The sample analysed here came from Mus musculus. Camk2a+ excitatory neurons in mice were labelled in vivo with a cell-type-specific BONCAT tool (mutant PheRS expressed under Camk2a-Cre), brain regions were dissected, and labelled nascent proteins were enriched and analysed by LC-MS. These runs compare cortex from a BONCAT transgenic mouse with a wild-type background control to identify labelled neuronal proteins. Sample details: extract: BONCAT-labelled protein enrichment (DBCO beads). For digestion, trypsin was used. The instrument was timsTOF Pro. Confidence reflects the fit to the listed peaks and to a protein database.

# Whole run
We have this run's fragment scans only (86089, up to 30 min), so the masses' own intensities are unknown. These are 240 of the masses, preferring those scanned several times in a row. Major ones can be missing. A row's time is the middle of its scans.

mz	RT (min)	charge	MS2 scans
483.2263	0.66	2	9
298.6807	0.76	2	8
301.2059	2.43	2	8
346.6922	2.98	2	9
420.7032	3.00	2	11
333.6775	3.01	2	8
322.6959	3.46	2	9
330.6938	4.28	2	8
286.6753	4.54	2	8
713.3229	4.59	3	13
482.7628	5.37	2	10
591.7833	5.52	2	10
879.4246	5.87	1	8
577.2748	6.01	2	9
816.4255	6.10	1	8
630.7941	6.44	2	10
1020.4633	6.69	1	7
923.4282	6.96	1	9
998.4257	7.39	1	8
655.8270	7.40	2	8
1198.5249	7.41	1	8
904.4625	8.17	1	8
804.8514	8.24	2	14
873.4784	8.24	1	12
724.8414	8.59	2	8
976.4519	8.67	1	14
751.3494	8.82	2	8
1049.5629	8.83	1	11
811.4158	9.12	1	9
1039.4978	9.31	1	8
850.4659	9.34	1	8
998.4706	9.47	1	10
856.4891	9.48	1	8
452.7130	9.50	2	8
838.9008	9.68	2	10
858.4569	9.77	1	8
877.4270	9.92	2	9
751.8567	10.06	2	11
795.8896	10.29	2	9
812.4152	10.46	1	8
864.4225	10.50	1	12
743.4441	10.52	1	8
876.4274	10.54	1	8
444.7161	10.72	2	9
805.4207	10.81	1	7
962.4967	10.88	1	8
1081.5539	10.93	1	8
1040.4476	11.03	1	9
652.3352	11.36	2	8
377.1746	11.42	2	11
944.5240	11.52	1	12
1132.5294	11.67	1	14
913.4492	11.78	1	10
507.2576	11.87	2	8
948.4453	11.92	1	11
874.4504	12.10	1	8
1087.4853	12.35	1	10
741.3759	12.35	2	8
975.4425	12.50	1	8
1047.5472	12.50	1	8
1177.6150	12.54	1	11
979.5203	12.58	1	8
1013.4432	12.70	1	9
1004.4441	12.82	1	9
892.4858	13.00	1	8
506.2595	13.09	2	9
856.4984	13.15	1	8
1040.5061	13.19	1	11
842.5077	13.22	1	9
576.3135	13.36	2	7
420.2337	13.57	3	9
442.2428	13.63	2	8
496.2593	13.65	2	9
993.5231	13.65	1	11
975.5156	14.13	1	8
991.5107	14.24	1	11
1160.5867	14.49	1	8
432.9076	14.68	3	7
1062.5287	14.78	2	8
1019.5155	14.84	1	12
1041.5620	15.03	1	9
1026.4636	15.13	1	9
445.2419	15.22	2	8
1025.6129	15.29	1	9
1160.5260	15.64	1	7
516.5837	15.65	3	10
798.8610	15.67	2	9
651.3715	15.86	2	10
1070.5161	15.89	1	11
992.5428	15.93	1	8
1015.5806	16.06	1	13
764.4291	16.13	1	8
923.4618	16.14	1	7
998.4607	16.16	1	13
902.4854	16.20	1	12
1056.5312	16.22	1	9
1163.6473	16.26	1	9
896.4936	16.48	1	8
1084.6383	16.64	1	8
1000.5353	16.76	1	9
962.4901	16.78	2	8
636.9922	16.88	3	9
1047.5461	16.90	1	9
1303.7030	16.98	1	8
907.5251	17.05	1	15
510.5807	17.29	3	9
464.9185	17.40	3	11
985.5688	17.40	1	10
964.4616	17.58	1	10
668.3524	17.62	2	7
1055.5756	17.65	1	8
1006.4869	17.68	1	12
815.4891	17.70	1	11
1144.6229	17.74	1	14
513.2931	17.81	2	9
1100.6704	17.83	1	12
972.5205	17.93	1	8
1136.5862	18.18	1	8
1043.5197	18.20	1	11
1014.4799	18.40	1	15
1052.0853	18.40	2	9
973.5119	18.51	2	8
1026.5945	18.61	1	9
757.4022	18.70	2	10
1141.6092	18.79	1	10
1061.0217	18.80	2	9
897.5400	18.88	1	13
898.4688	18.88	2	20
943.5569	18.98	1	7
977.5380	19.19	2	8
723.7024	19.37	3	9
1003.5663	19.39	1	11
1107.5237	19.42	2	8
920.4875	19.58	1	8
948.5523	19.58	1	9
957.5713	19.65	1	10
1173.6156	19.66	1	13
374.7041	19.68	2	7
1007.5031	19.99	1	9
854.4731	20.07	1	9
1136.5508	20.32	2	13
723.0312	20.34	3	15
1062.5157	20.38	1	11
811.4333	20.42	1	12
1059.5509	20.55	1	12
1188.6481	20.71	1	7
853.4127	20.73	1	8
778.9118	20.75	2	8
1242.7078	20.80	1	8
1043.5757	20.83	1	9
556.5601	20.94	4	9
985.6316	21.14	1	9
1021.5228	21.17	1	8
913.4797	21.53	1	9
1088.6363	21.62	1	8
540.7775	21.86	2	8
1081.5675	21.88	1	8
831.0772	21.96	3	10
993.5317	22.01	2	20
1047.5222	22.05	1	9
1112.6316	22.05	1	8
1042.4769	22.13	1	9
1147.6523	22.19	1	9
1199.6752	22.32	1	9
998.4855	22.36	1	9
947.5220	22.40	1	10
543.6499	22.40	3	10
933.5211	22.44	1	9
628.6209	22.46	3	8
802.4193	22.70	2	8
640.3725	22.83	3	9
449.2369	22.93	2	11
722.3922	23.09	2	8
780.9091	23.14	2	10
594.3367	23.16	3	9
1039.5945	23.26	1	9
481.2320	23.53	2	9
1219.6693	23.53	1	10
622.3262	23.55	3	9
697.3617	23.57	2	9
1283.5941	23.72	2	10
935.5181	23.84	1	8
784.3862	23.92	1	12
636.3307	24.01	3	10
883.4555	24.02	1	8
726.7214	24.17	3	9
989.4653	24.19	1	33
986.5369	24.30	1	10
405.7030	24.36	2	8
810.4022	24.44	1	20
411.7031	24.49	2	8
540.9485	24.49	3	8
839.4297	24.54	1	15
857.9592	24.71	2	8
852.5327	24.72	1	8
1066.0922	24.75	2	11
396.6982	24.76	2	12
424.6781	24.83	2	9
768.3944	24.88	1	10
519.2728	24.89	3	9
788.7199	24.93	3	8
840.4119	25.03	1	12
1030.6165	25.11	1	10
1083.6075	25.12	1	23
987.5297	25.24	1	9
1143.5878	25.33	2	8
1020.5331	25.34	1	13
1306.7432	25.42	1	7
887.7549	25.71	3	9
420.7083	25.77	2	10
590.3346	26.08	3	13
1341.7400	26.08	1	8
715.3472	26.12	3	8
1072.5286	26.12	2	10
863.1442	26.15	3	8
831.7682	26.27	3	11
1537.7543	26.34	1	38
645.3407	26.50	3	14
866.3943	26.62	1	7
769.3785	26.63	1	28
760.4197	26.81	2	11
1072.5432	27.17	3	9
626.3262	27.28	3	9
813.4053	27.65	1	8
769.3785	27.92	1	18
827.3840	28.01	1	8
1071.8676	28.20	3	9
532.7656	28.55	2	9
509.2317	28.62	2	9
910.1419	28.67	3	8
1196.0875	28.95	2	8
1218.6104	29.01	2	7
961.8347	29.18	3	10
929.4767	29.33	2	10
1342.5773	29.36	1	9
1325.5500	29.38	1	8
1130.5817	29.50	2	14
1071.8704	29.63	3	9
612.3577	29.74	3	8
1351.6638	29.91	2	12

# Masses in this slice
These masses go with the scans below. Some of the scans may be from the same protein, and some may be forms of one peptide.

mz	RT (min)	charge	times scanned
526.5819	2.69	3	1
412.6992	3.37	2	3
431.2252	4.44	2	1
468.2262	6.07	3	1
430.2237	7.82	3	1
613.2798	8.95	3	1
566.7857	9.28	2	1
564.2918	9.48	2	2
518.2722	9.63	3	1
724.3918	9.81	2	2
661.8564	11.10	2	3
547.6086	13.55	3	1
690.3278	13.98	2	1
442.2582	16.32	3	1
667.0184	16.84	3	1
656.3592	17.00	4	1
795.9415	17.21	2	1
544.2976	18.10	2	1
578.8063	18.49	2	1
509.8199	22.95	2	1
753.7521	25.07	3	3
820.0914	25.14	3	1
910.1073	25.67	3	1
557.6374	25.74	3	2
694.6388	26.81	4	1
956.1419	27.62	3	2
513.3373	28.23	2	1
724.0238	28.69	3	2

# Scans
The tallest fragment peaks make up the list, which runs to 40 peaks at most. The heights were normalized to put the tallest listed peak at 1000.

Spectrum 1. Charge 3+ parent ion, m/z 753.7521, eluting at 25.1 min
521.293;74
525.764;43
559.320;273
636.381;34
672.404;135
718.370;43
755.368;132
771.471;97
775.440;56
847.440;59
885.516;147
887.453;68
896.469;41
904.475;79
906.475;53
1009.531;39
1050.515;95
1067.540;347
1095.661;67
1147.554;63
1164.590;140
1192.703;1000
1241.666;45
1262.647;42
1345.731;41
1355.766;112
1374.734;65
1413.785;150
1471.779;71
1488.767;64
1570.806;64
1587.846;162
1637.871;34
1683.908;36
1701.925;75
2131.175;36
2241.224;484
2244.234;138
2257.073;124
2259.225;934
Proposed peptide: none found

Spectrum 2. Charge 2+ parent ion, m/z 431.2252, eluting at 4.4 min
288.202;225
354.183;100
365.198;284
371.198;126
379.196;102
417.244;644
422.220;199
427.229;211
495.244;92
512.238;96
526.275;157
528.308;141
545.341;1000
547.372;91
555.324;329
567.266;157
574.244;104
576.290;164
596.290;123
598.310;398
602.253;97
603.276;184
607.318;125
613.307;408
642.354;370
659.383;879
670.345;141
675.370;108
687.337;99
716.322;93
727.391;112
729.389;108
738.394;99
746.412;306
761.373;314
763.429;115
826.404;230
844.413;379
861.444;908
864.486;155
Proposed peptide: DSNKEIR
Est. probability: 99%
Labelled peaks: 288.202 = y2, 365.198 = y6-NH3++, 417.244 = y3, 422.220 = precursor-H2O++, 528.308 = y4-NH3, 545.341 = y4, 574.244 = b5, 642.354 = y5-NH3, 659.383 = y5, 729.389 = y6-NH3, 746.412 = y6, 861.444 = precursor

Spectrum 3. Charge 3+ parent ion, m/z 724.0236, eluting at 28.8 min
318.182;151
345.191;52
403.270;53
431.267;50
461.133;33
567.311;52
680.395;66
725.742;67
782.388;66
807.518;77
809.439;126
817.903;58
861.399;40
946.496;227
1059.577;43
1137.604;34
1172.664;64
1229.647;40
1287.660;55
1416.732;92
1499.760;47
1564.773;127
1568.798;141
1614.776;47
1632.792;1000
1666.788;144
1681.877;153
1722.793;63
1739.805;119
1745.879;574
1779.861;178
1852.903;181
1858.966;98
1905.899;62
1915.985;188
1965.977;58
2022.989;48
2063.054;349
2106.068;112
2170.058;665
Proposed peptide: FGIIC(+57.02)M(+31.99)EDLIHEIYTVGK
Est. probability: 90%
Labelled peaks: 318.182 = b3, 403.270 = a4, 431.267 = b4, 567.311 = y5, 680.395 = y6, 809.439 = y7, 861.399 = y14-H2O++, 946.496 = y8, 1059.577 = y9, 1172.664 = y10, 1416.732 = y12, 1722.793 = y14-NH3, 1739.805 = y14, 1852.903 = y15, 1965.977 = y16, 2022.989 = y17, 2170.058 = precursor

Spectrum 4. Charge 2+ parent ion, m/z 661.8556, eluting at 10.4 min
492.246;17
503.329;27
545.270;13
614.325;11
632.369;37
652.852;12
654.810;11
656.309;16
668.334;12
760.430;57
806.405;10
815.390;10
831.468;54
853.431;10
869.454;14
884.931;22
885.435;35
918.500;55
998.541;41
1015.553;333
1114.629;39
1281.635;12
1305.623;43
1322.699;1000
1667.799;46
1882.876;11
Proposed peptide: (-17.03)-QPVPSAQETVRK
Est. probability: 99%
Labelled peaks: 492.246 = b5, 503.329 = y4, 545.270 = b6-H2O, 632.369 = y5, 652.852 = precursor-H2O++, 760.430 = y6, 831.468 = y7, 918.500 = y8, 1015.553 = y9, 1114.629 = y10, 1322.699 = precursor

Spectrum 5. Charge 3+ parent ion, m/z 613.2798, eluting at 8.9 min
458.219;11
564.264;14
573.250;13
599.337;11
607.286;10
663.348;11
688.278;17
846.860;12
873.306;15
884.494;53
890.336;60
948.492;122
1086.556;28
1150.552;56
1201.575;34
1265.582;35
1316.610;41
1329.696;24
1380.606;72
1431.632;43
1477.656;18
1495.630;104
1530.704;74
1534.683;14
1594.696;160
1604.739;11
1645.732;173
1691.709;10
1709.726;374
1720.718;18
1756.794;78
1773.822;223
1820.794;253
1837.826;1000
Proposed peptide: KDVDDDSDERVLM(+15.99)ER
Est. probability: 99%
Labelled peaks: 458.219 = b4, 573.250 = b5, 663.348 = y5, 688.278 = b6, 846.860 = y14-NH3++, 873.306 = b8-NH3, 884.494 = y7-CH4SO, 890.336 = b8, 948.492 = y7, 1086.556 = y9-CH4SO, 1150.552 = y9, 1201.575 = y10-CH4SO, 1265.582 = y10, 1316.610 = y11-CH4SO, 1380.606 = y11, 1431.632 = y12-CH4SO, 1495.630 = y12, 1530.704 = y13-CH4SO, 1594.696 = y13, 1645.732 = y14-CH4SO, 1691.709 = y14-H2O, 1709.726 = y14, 1837.826 = precursor

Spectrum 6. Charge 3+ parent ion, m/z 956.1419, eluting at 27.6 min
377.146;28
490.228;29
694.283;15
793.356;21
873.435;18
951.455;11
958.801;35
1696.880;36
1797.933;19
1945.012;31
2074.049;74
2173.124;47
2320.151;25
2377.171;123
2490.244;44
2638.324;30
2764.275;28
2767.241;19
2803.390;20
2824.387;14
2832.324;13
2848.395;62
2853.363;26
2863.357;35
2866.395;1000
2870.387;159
Proposed peptide: NDFLGM(+15.99)VEFTPQTLQQKPPNGWFR
Est. probability: 90%
Labelled peaks: 377.146 = b3, 490.228 = b4, 694.283 = b6, 793.356 = b7, 873.435 = y7, 1696.880 = y14, 1797.933 = y15, 1945.012 = y16, 2074.049 = y17, 2173.124 = y18, 2320.151 = y19, 2377.171 = y20, 2490.244 = y21, 2866.395 = precursor

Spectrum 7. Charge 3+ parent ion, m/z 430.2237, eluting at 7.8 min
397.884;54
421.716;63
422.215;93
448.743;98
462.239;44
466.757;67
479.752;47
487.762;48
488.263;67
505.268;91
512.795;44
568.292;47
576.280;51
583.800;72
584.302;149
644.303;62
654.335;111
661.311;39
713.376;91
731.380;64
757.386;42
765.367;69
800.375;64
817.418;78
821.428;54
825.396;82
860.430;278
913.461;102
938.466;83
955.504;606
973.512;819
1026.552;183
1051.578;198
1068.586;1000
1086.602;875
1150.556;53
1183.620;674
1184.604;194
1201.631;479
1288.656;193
Proposed peptide: SDLLEEDRRR
Est. probability: 95%
Labelled peaks: 421.716 = y6-H2O++, 422.215 = y6-NH3++, 713.376 = y5-H2O, 731.380 = y5, 860.430 = y6, 955.504 = y7-H2O, 973.512 = y7, 1068.586 = y8-H2O, 1086.602 = y8, 1183.620 = y9-H2O, 1184.604 = y9-NH3, 1201.631 = y9, 1288.656 = precursor

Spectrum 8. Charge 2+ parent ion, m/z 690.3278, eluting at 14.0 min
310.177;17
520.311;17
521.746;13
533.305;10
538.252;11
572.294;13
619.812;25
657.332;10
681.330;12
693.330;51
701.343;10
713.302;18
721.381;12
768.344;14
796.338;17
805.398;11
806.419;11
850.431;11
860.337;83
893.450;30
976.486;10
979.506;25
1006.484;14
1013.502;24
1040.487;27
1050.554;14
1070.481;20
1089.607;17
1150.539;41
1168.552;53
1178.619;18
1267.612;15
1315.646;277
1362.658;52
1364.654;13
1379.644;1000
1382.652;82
Proposed peptide: C(+39.99)IRNEGM(+15.99)PIYK
Est. probability: 35%
Also possible: something unlisted (prob. 65%)
Labelled peaks: 310.177 = y2, 520.311 = y4, 713.302 = b6, 796.338 = b7-CH4SO, 860.337 = b7, 1070.481 = b9, 1379.644 = precursor

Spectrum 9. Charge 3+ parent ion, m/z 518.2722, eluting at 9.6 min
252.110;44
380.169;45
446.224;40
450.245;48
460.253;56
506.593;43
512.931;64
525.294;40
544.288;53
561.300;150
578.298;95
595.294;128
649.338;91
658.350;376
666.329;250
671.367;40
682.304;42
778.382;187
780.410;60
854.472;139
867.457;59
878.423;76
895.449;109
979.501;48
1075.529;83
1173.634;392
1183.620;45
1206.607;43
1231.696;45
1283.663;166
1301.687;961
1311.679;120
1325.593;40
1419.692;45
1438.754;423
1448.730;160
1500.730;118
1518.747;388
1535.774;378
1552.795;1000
Proposed peptide: NHQYRPVPTLGDR
Est. probability: 99%
Labelled peaks: 252.110 = b2, 380.169 = b3, 460.253 = y4, 561.300 = y5, 658.350 = y6, 682.304 = b5-NH3, 778.382 = b6-H2O, 854.472 = y8, 867.457 = a7, 878.423 = b7-NH3, 895.449 = b7, 1075.529 = b9-H2O, 1173.634 = y10, 1283.663 = y11-H2O, 1301.687 = y11, 1438.754 = y12, 1552.795 = precursor

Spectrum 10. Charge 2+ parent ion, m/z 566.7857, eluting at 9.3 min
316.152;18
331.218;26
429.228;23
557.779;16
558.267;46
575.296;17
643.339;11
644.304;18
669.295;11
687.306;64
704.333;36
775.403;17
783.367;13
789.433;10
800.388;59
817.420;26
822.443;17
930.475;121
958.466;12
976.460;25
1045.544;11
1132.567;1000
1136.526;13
Relative to scan 7, the neutral mass is about 156.09 Da lighter. Shifted by that mass: that scan's y5 to 575.296 (y4 here), y6 to 704.333 (y5 here), y7 to 817.420 (y6 here), y9 to 1045.544 (y8 here).
Proposed peptide: SDLLEEDRR
Est. probability: 99%
Labelled peaks: 316.152 = b3, 331.218 = y2, 429.228 = b4, 557.779 = precursor-H2O++, 558.267 = b5, 575.296 = y4, 687.306 = b6, 704.333 = y5, 800.388 = y6-NH3, 817.420 = y6, 958.466 = b8, 1045.544 = y8, 1132.567 = precursor

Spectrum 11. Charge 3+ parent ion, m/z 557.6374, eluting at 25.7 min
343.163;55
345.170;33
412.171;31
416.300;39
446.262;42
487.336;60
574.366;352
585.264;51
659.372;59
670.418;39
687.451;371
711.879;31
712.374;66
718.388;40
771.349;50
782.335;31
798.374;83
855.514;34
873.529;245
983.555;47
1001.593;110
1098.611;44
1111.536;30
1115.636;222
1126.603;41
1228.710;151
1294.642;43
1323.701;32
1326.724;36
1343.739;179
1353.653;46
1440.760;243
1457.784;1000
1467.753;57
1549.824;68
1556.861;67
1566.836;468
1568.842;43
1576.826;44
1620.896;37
Proposed peptide: NVNDLNQWLSALRK
Est. probability: 99%
Labelled peaks: 343.163 = internal NDL, 416.300 = y3, 487.336 = y4, 574.366 = y5, 670.418 = y6-NH3, 687.451 = y6, 798.374 = b7, 855.514 = y7-H2O, 873.529 = y7, 1001.593 = y8, 1098.611 = y9-NH3, 1115.636 = y9, 1228.710 = y10, 1326.724 = y11-NH3, 1343.739 = y11, 1440.760 = y12-NH3, 1457.784 = y12, 1556.861 = y13

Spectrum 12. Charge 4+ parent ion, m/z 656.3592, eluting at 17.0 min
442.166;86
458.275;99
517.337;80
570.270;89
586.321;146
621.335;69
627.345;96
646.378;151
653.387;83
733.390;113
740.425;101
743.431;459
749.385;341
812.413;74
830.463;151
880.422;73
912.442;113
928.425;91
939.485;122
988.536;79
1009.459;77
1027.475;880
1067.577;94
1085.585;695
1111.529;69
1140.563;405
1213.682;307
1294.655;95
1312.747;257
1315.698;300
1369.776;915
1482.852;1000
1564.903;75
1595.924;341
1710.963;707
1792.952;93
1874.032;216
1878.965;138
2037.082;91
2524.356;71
Proposed peptide: VKETQYYDILGVKPSASPEEIKK
Est. probability: 99%
Labelled peaks: 517.337 = y4, 586.321 = b5, 646.378 = y5, 743.431 = y6, 749.385 = b6, 830.463 = y7, 912.442 = b7, 988.536 = y9, 1009.459 = b8-H2O, 1027.475 = b8, 1067.577 = y10-H2O, 1085.585 = y10, 1140.563 = b9, 1213.682 = y11, 1312.747 = y12, 1369.776 = y13, 1482.852 = y14, 1595.924 = y15, 1710.963 = y16, 1792.952 = b16, 1874.032 = y17, 2037.082 = y18

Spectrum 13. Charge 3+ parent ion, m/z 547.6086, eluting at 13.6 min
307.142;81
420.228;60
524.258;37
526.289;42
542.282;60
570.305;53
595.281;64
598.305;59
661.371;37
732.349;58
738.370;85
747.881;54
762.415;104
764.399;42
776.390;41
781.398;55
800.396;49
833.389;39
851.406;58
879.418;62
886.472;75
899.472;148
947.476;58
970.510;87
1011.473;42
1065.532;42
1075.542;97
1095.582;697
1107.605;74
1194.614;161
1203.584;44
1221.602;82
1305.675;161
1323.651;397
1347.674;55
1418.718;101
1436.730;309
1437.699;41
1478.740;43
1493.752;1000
Proposed peptide: FGLESHAHTIQIC(+57.02)K
Est. probability: 99%
Labelled peaks: 307.142 = y2, 420.228 = y3, 661.371 = y5, 738.370 = y13-H2O++, 762.415 = y6, 879.418 = b8, 899.472 = y7, 970.510 = y8, 1075.542 = b10-H2O, 1194.614 = y10, 1203.584 = b11-H2O, 1221.602 = b11, 1323.651 = y11, 1418.718 = y12-H2O, 1436.730 = y12, 1493.752 = y13

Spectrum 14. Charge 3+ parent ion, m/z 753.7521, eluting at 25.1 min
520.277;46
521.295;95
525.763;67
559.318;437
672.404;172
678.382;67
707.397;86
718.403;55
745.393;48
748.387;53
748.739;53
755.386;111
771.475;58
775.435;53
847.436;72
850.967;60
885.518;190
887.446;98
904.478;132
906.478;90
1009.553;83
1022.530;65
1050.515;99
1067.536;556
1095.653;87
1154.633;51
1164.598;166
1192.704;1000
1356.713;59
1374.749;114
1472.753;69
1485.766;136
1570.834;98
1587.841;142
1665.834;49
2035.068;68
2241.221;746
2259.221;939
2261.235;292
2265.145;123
Proposed peptide: no confident match

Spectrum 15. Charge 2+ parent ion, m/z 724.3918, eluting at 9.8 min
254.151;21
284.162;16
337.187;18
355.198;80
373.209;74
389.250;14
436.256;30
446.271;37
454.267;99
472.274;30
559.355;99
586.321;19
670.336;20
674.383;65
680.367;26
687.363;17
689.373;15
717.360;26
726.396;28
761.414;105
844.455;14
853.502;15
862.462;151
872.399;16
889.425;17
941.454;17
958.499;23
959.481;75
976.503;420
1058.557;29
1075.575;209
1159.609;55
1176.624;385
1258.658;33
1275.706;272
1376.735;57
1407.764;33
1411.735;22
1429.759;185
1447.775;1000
Proposed peptide: ATVTVNTSDLGNKK
Est. probability: 99%
Labelled peaks: 254.151 = b3-H2O, 355.198 = b4-H2O, 373.209 = b4, 389.250 = y3, 446.271 = y4, 454.267 = b5-H2O, 472.274 = b5, 559.355 = y5, 586.321 = b6, 670.336 = b7-NH3, 674.383 = y6, 687.363 = b7, 761.414 = y7, 844.455 = y8-H2O, 862.462 = y8, 872.399 = b9-NH3, 889.425 = b9, 958.499 = y9-H2O, 959.481 = y9-NH3, 976.503 = y9, 1075.575 = y10, 1176.624 = y11, 1258.658 = y12-NH3, 1376.735 = y13, 1447.775 = precursor

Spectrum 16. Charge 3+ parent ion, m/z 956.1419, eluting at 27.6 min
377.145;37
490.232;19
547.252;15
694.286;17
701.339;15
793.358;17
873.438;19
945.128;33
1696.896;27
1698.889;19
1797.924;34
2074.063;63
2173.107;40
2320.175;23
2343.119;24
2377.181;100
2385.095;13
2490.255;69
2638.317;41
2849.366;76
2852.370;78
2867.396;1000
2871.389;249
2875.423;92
Same precursor as scan 6 and at about the same time. Recurring here: scan 6's y7, y14, y15, y17, y18, y19, y20 and y21.
Proposed peptide: NDFLGM(+15.99)VEFTPQTLQQKPPNGWFR
Est. probability: 90%
Labelled peaks: 377.145 = b3, 490.232 = b4, 547.252 = b5, 694.286 = b6, 793.358 = b7, 873.438 = y7, 1696.896 = y14, 1797.924 = y15, 2074.063 = y17, 2173.107 = y18, 2320.175 = y19, 2377.181 = y20, 2490.255 = y21

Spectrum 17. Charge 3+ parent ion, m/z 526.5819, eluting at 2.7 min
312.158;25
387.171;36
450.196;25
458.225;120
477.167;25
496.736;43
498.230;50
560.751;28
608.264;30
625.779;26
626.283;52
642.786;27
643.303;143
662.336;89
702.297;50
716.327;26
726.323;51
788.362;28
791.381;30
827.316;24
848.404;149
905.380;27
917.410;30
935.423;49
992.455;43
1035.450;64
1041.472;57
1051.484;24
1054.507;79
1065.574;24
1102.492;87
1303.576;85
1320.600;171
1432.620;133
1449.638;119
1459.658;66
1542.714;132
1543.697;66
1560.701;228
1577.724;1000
Proposed peptide: KEAEQGSGEEKEEK
Est. probability: 99%
Labelled peaks: 312.158 = b3-NH3, 450.196 = b9-NH3++, 458.225 = b4, 496.736 = y9++, 560.751 = y10++, 626.283 = b6-NH3, 642.786 = b12-H2O++, 643.303 = b6, 662.336 = y5, 716.327 = b13++, 791.381 = y6, 848.404 = y7, 917.410 = y8-H2O, 935.423 = y8, 992.455 = y9, 1102.492 = y10-H2O, 1303.576 = y12-NH3, 1320.600 = y12, 1432.620 = y13-NH3, 1449.638 = y13, 1577.724 = precursor

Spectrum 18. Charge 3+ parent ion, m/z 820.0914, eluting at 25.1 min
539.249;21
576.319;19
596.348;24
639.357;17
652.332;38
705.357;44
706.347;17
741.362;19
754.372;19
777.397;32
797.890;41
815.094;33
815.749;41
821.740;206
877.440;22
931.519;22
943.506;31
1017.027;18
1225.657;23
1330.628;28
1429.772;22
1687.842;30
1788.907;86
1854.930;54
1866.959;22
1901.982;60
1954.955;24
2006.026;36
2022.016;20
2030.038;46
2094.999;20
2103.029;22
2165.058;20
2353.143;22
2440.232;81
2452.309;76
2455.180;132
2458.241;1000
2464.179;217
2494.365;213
Proposed peptide: EPTTQITEEVRDQLLEASAATR
Est. probability: 90%
Labelled peaks: 539.249 = b5-H2O, 576.319 = y6, 652.332 = b6-H2O, 705.357 = y7, 754.372 = b7-NH3, 877.440 = b15++, 931.519 = y9, 1429.772 = y13, 1687.842 = y15, 1788.907 = y16, 1901.982 = y17, 2030.038 = y18, 2094.999 = b19-NH3, 2165.058 = b20-H2O, 2458.241 = precursor

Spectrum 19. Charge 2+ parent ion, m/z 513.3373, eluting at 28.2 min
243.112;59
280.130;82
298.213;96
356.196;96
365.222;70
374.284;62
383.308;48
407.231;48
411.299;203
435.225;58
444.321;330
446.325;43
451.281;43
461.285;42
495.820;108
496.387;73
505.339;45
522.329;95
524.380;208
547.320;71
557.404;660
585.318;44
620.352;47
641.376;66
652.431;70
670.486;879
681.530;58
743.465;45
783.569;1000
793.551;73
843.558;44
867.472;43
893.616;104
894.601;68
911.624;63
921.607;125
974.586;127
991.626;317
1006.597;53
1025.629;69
Proposed peptide: NQLLLALLK
Est. probability: 99%
Labelled peaks: 243.112 = b2, 298.213 = internal LLA, 356.196 = b3, 411.299 = internal LLLA, 444.321 = y4, 557.404 = y5, 670.486 = y6, 783.569 = y7, 894.601 = y8-NH3, 911.624 = y8

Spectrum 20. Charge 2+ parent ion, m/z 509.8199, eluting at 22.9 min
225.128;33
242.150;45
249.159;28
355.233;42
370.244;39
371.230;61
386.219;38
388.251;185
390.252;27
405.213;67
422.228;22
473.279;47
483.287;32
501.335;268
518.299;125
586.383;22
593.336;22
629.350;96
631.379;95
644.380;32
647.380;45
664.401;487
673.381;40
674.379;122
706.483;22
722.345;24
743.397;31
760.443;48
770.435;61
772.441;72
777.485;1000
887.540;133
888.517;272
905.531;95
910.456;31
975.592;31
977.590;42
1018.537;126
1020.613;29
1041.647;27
Proposed peptide: LQLYLQLK
Est. probability: 99%
Labelled peaks: 242.150 = b2, 355.233 = b3, 370.244 = y3-H2O, 371.230 = y3-NH3, 388.251 = y3, 405.213 = internal QLY, 501.335 = y4, 518.299 = b4, 631.379 = b5, 647.380 = y5-NH3, 664.401 = y5, 777.485 = y6, 888.517 = y7-NH3, 905.531 = y7

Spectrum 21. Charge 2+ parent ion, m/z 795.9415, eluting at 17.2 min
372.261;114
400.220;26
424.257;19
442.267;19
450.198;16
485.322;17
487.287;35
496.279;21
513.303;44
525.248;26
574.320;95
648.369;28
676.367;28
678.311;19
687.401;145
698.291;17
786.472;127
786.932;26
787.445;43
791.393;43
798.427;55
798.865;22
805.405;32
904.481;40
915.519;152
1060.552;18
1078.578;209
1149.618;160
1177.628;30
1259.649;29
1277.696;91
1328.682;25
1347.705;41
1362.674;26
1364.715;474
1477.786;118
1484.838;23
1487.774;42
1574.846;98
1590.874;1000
Proposed peptide: LISQAYEVLSDPKK
Est. probability: 99%
Labelled peaks: 372.261 = y3, 400.220 = internal ISQA, 424.257 = b4-H2O, 442.267 = b4, 450.198 = internal SQAY, 487.287 = y4, 496.279 = b5-NH3, 513.303 = b5, 574.320 = y5, 648.369 = a6, 676.367 = b6, 687.401 = y6, 786.472 = y7, 786.932 = precursor-H2O++, 805.405 = b7, 904.481 = b8, 915.519 = y8, 1078.578 = y9, 1149.618 = y10, 1259.649 = y11-H2O, 1364.715 = y12, 1477.786 = y13, 1590.874 = precursor

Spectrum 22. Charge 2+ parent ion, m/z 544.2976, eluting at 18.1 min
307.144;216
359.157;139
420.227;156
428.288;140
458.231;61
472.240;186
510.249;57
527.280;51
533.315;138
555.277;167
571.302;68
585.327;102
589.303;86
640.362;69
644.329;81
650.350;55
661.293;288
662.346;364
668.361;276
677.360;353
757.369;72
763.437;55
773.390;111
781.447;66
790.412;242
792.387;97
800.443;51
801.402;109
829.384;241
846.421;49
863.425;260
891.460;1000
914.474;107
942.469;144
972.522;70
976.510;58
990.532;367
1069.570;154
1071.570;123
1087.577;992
Proposed peptide: PVTQELIC(+57.02)K
Est. probability: 99%
Labelled peaks: 307.144 = y2, 359.157 = internal TQE, 420.227 = y3, 472.240 = internal TQEL, 527.280 = a5, 533.315 = y4, 555.277 = b5, 640.362 = a6, 650.350 = b6-H2O, 668.361 = b6, 763.437 = b7-H2O, 773.390 = y6-NH3, 781.447 = b7, 790.412 = y6, 891.460 = y7, 972.522 = y8-H2O, 990.532 = y8, 1087.577 = precursor

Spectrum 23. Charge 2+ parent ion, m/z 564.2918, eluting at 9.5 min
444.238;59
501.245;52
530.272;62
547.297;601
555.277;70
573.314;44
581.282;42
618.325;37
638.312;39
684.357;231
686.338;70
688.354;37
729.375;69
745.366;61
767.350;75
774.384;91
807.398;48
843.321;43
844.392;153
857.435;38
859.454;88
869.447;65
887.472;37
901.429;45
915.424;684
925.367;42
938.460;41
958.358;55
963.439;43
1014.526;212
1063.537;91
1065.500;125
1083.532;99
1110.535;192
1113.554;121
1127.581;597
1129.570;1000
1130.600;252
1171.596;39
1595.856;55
Proposed peptide: LVAC(+57.02)HPGAFR
Est. probability: 90%
Labelled peaks: 530.272 = y5-NH3, 547.297 = y5, 581.282 = b5, 684.357 = y6, 844.392 = y7, 915.424 = y8, 1127.581 = precursor

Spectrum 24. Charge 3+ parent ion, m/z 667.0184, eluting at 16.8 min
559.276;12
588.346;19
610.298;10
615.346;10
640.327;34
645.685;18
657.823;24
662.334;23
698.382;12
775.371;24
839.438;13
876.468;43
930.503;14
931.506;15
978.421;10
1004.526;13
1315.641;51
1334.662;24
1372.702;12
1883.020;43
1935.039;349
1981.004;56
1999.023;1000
Proposed peptide: REVLEALGEVM(+15.99)VNRPRD
Est. probability: 60%
Also possible: something unlisted (prob. 40%)
Labelled peaks: 640.327 = y5-NH3, 645.685 = precursor-CH4SO+++, 698.382 = b6, 1372.702 = y12

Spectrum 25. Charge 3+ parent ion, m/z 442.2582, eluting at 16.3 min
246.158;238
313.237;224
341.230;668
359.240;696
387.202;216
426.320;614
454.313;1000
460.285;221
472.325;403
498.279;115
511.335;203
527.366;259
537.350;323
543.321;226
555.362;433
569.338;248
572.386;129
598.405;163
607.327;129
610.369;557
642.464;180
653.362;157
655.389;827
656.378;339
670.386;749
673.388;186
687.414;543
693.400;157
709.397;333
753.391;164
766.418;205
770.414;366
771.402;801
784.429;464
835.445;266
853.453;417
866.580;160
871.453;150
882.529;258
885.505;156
Proposed peptide: RIALTDNS(-18.01)LIAR
Est. probability: 90%
Labelled peaks: 246.158 = y2, 313.237 = a3, 341.230 = b3, 359.240 = y3, 426.320 = a4, 454.313 = b4, 472.325 = y4, 527.366 = a5, 537.350 = b5-H2O, 555.362 = b5, 653.362 = b6-NH3, 655.389 = y6, 670.386 = b6, 753.391 = y7-NH3, 766.418 = b7-H2O, 770.414 = y7, 784.429 = b7, 835.445 = b8-H2O, 853.453 = b8

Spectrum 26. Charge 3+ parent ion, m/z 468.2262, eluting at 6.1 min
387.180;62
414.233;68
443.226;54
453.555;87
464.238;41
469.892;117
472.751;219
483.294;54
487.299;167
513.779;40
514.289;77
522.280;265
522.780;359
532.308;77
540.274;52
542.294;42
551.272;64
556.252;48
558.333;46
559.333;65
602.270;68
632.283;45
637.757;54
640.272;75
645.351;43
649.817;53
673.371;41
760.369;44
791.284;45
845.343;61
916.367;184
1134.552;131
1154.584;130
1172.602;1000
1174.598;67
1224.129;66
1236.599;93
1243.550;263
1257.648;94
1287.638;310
Proposed peptide: DDEVDRDAPSRK
Est. probability: 99%
Labelled peaks: 464.238 = y8-NH3++, 472.751 = y8++, 487.299 = y4, 513.779 = y9-NH3++, 522.280 = y9++, 558.333 = y5, 673.371 = y6, 845.343 = b7, 916.367 = b8, 1154.584 = y10-H2O, 1172.602 = y10, 1287.638 = y11

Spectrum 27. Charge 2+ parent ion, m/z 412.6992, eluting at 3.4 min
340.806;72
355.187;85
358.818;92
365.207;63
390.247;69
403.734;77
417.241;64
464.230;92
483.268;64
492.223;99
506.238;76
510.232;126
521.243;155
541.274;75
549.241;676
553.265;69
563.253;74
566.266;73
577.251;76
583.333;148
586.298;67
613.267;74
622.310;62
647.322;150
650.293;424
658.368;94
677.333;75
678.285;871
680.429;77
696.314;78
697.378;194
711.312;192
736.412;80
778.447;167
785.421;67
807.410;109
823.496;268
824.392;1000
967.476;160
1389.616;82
Proposed peptide: DRGYGEK
Est. probability: 85%
Also possible: something unlisted (prob. 15%)
Labelled peaks: 355.187 = y6++, 464.230 = a4, 492.223 = b4, 549.241 = b5, 553.265 = y5, 650.293 = a6, 678.285 = b6, 824.392 = precursor

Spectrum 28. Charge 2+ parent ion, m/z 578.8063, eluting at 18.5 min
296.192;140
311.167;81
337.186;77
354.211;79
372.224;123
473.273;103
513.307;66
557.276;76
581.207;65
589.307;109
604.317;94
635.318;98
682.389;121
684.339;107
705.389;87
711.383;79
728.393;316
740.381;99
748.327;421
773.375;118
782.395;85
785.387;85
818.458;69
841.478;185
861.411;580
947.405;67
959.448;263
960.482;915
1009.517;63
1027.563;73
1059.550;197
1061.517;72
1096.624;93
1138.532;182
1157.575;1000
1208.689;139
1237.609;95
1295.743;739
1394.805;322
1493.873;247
Proposed peptide: PVVIC(+57.02)DTPQK
Est. probability: 99%
Labelled peaks: 354.211 = y3-H2O, 372.224 = y3, 473.273 = y4, 684.339 = b6, 748.327 = y6, 785.387 = b7, 861.411 = y7, 960.482 = y8, 1059.550 = y9

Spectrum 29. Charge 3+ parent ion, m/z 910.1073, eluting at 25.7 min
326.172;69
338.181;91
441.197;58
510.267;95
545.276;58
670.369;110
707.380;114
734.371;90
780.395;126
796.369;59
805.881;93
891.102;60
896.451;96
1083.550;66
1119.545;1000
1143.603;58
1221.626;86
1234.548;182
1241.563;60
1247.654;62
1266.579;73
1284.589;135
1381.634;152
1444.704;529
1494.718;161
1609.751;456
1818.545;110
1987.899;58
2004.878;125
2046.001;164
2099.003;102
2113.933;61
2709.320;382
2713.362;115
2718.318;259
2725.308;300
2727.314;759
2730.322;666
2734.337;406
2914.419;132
Proposed peptide: THSAITLGDWSDPLDPDAEAQAVYR
Est. probability: 90%
Labelled peaks: 326.172 = internal DPL, 338.181 = y2, 441.197 = internal DPLD, 510.267 = b5, 707.380 = y6, 796.369 = b15-H2O++, 896.451 = b9, 1119.545 = y10, 1234.548 = y11, 1266.579 = b12-H2O, 1284.589 = b12, 1381.634 = b13, 1444.704 = y13, 1494.718 = b14, 1609.751 = b15, 1987.899 = y18-NH3, 2004.878 = y18

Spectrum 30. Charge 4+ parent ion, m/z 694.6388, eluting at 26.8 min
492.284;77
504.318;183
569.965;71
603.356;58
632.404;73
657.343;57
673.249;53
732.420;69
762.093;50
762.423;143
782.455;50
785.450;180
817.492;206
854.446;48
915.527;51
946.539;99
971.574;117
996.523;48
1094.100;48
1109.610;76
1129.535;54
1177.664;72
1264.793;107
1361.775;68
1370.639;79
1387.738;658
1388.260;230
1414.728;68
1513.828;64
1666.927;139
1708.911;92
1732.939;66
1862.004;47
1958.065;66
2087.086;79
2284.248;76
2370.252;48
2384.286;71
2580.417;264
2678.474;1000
Proposed peptide: PPPLSPPVLGLHGVTFGYEGQKPLFK
Est. probability: 99%
Labelled peaks: 492.284 = b5, 504.318 = y4, 569.965 = y15+++, 603.356 = b12++, 632.404 = y5, 657.343 = y11++, 762.093 = y21+++, 785.450 = b8, 817.492 = y7, 854.446 = y15++, 946.539 = y8, 1094.100 = y20++, 1109.610 = y9, 1361.775 = b14, 1388.260 = precursor++, 1414.728 = y12, 1513.828 = y13, 1666.927 = b17, 2284.248 = y21, 2678.474 = y25

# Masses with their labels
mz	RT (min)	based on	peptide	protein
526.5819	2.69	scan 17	KEAEQGSGEEKEEK	Abcf1
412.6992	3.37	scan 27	DRGYGEK	Itpr1
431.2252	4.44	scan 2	DSNKEIR	Itpr1
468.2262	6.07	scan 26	DDEVDRDAPSRK	Itpr1
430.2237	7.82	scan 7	SDLLEEDRRR	Rab24
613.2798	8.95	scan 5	KDVDDDSDERVLM(+15.99)ER	Abcf1
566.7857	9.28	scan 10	SDLLEEDRR	Rab24
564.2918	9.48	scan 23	LVAC(+57.02)HPGAFR	Rasal1
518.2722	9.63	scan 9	NHQYRPVPTLGDR	a variant or close relative of Gpm6b
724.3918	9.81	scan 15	ATVTVNTSDLGNKK	Itpr1
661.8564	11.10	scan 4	(-17.03)-QPVPSAQETVRK	Cpt1c
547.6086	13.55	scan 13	FGLESHAHTIQIC(+57.02)K	Abcf1
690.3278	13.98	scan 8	C(+39.99)IRNEGM(+15.99)PIYK (only a guess)	Dnaja4, if the peptide is right
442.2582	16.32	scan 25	RIALTDNS(-18.01)LIAR	Rpl7
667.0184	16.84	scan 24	REVLEALGEVM(+15.99)VNRPRD (uncertain)	Abcf1, if the peptide is right
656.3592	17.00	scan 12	VKETQYYDILGVKPSASPEEIKK	Dnaja4
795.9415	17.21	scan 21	LISQAYEVLSDPKK	Dnaja4
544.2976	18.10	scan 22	PVTQELIC(+57.02)K	Itpr1 (or a close relative)
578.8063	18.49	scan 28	PVVIC(+57.02)DTPQK	Acsl5
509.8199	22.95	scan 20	LQLYLQLK	Cpt1c
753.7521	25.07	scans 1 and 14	unknown	-
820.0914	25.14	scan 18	EPTTQITEEVRDQLLEASAATR	Itpr1
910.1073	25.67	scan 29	THSAITLGDWSDPLDPDAEAQAVYR	Rasal1
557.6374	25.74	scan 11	NVNDLNQWLSALRK	Rasal1
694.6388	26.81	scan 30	PPPLSPPVLGLHGVTFGYEGQKPLFK	Abcf1
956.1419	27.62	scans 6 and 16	NDFLGM(+15.99)VEFTPQTLQQKPPNGWFR	Rasal1
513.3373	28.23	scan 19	NQLLLALLK	Prex1
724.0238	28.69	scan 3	FGIIC(+57.02)M(+31.99)EDLIHEIYTVGK	Rpl7

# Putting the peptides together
- Scans 2, 15, 18, 22, 26 and 27: 6 peptides of Inositol 1,4,5-trisphosphate-gated calcium channel ITPR1 (Itpr1, P11881). These scans cover residues 646-654, 702-708, 1685-1691, 1872-1885, 1887-1898 and 1902-1923 of its 2749 residues. 1 of the peptides could also come from a close relative.
- Scans 3 and 25: 2 peptides of Large ribosomal subunit protein uL30 (Rpl7, P14148). These scans cover residues 188-199 and 204-221 of its 270 residues.
- Scans 4 and 20: 2 peptides of Palmitoyl thioesterase CPT1C (Cpt1c, Q8BGD5). These scans cover residues 174-185 and 217-224 of its 798 residues.
- Scans 5, 13, 17 and 30: 4 peptides of ATP-binding cassette sub-family F member 1 (Abcf1, Q6P542). These scans cover residues 84-98, 219-232, 609-634 and 721-734 of its 837 residues. Scan 24 may belong here too.
- Scans 6, 11, 16, 23 and 29: 4 peptides of RasGAP-activating-like protein 1 (Rasal1, Q9Z268). These scans cover residues 209-232, 656-669, 678-687 and 707-731 of its 799 residues.
- Scans 7 and 10: 2 peptides of Ras-related protein Rab-24 (Rab24, P35290). These scans cover residues 122-131 of its 203 residues.
- Scans 12 and 21: 2 peptides of DnaJ homolog subfamily A member 4 (Dnaja4, Q9JMC3). These scans cover residues 2-24 and 47-60 of its 397 residues. Scan 8 may belong here too.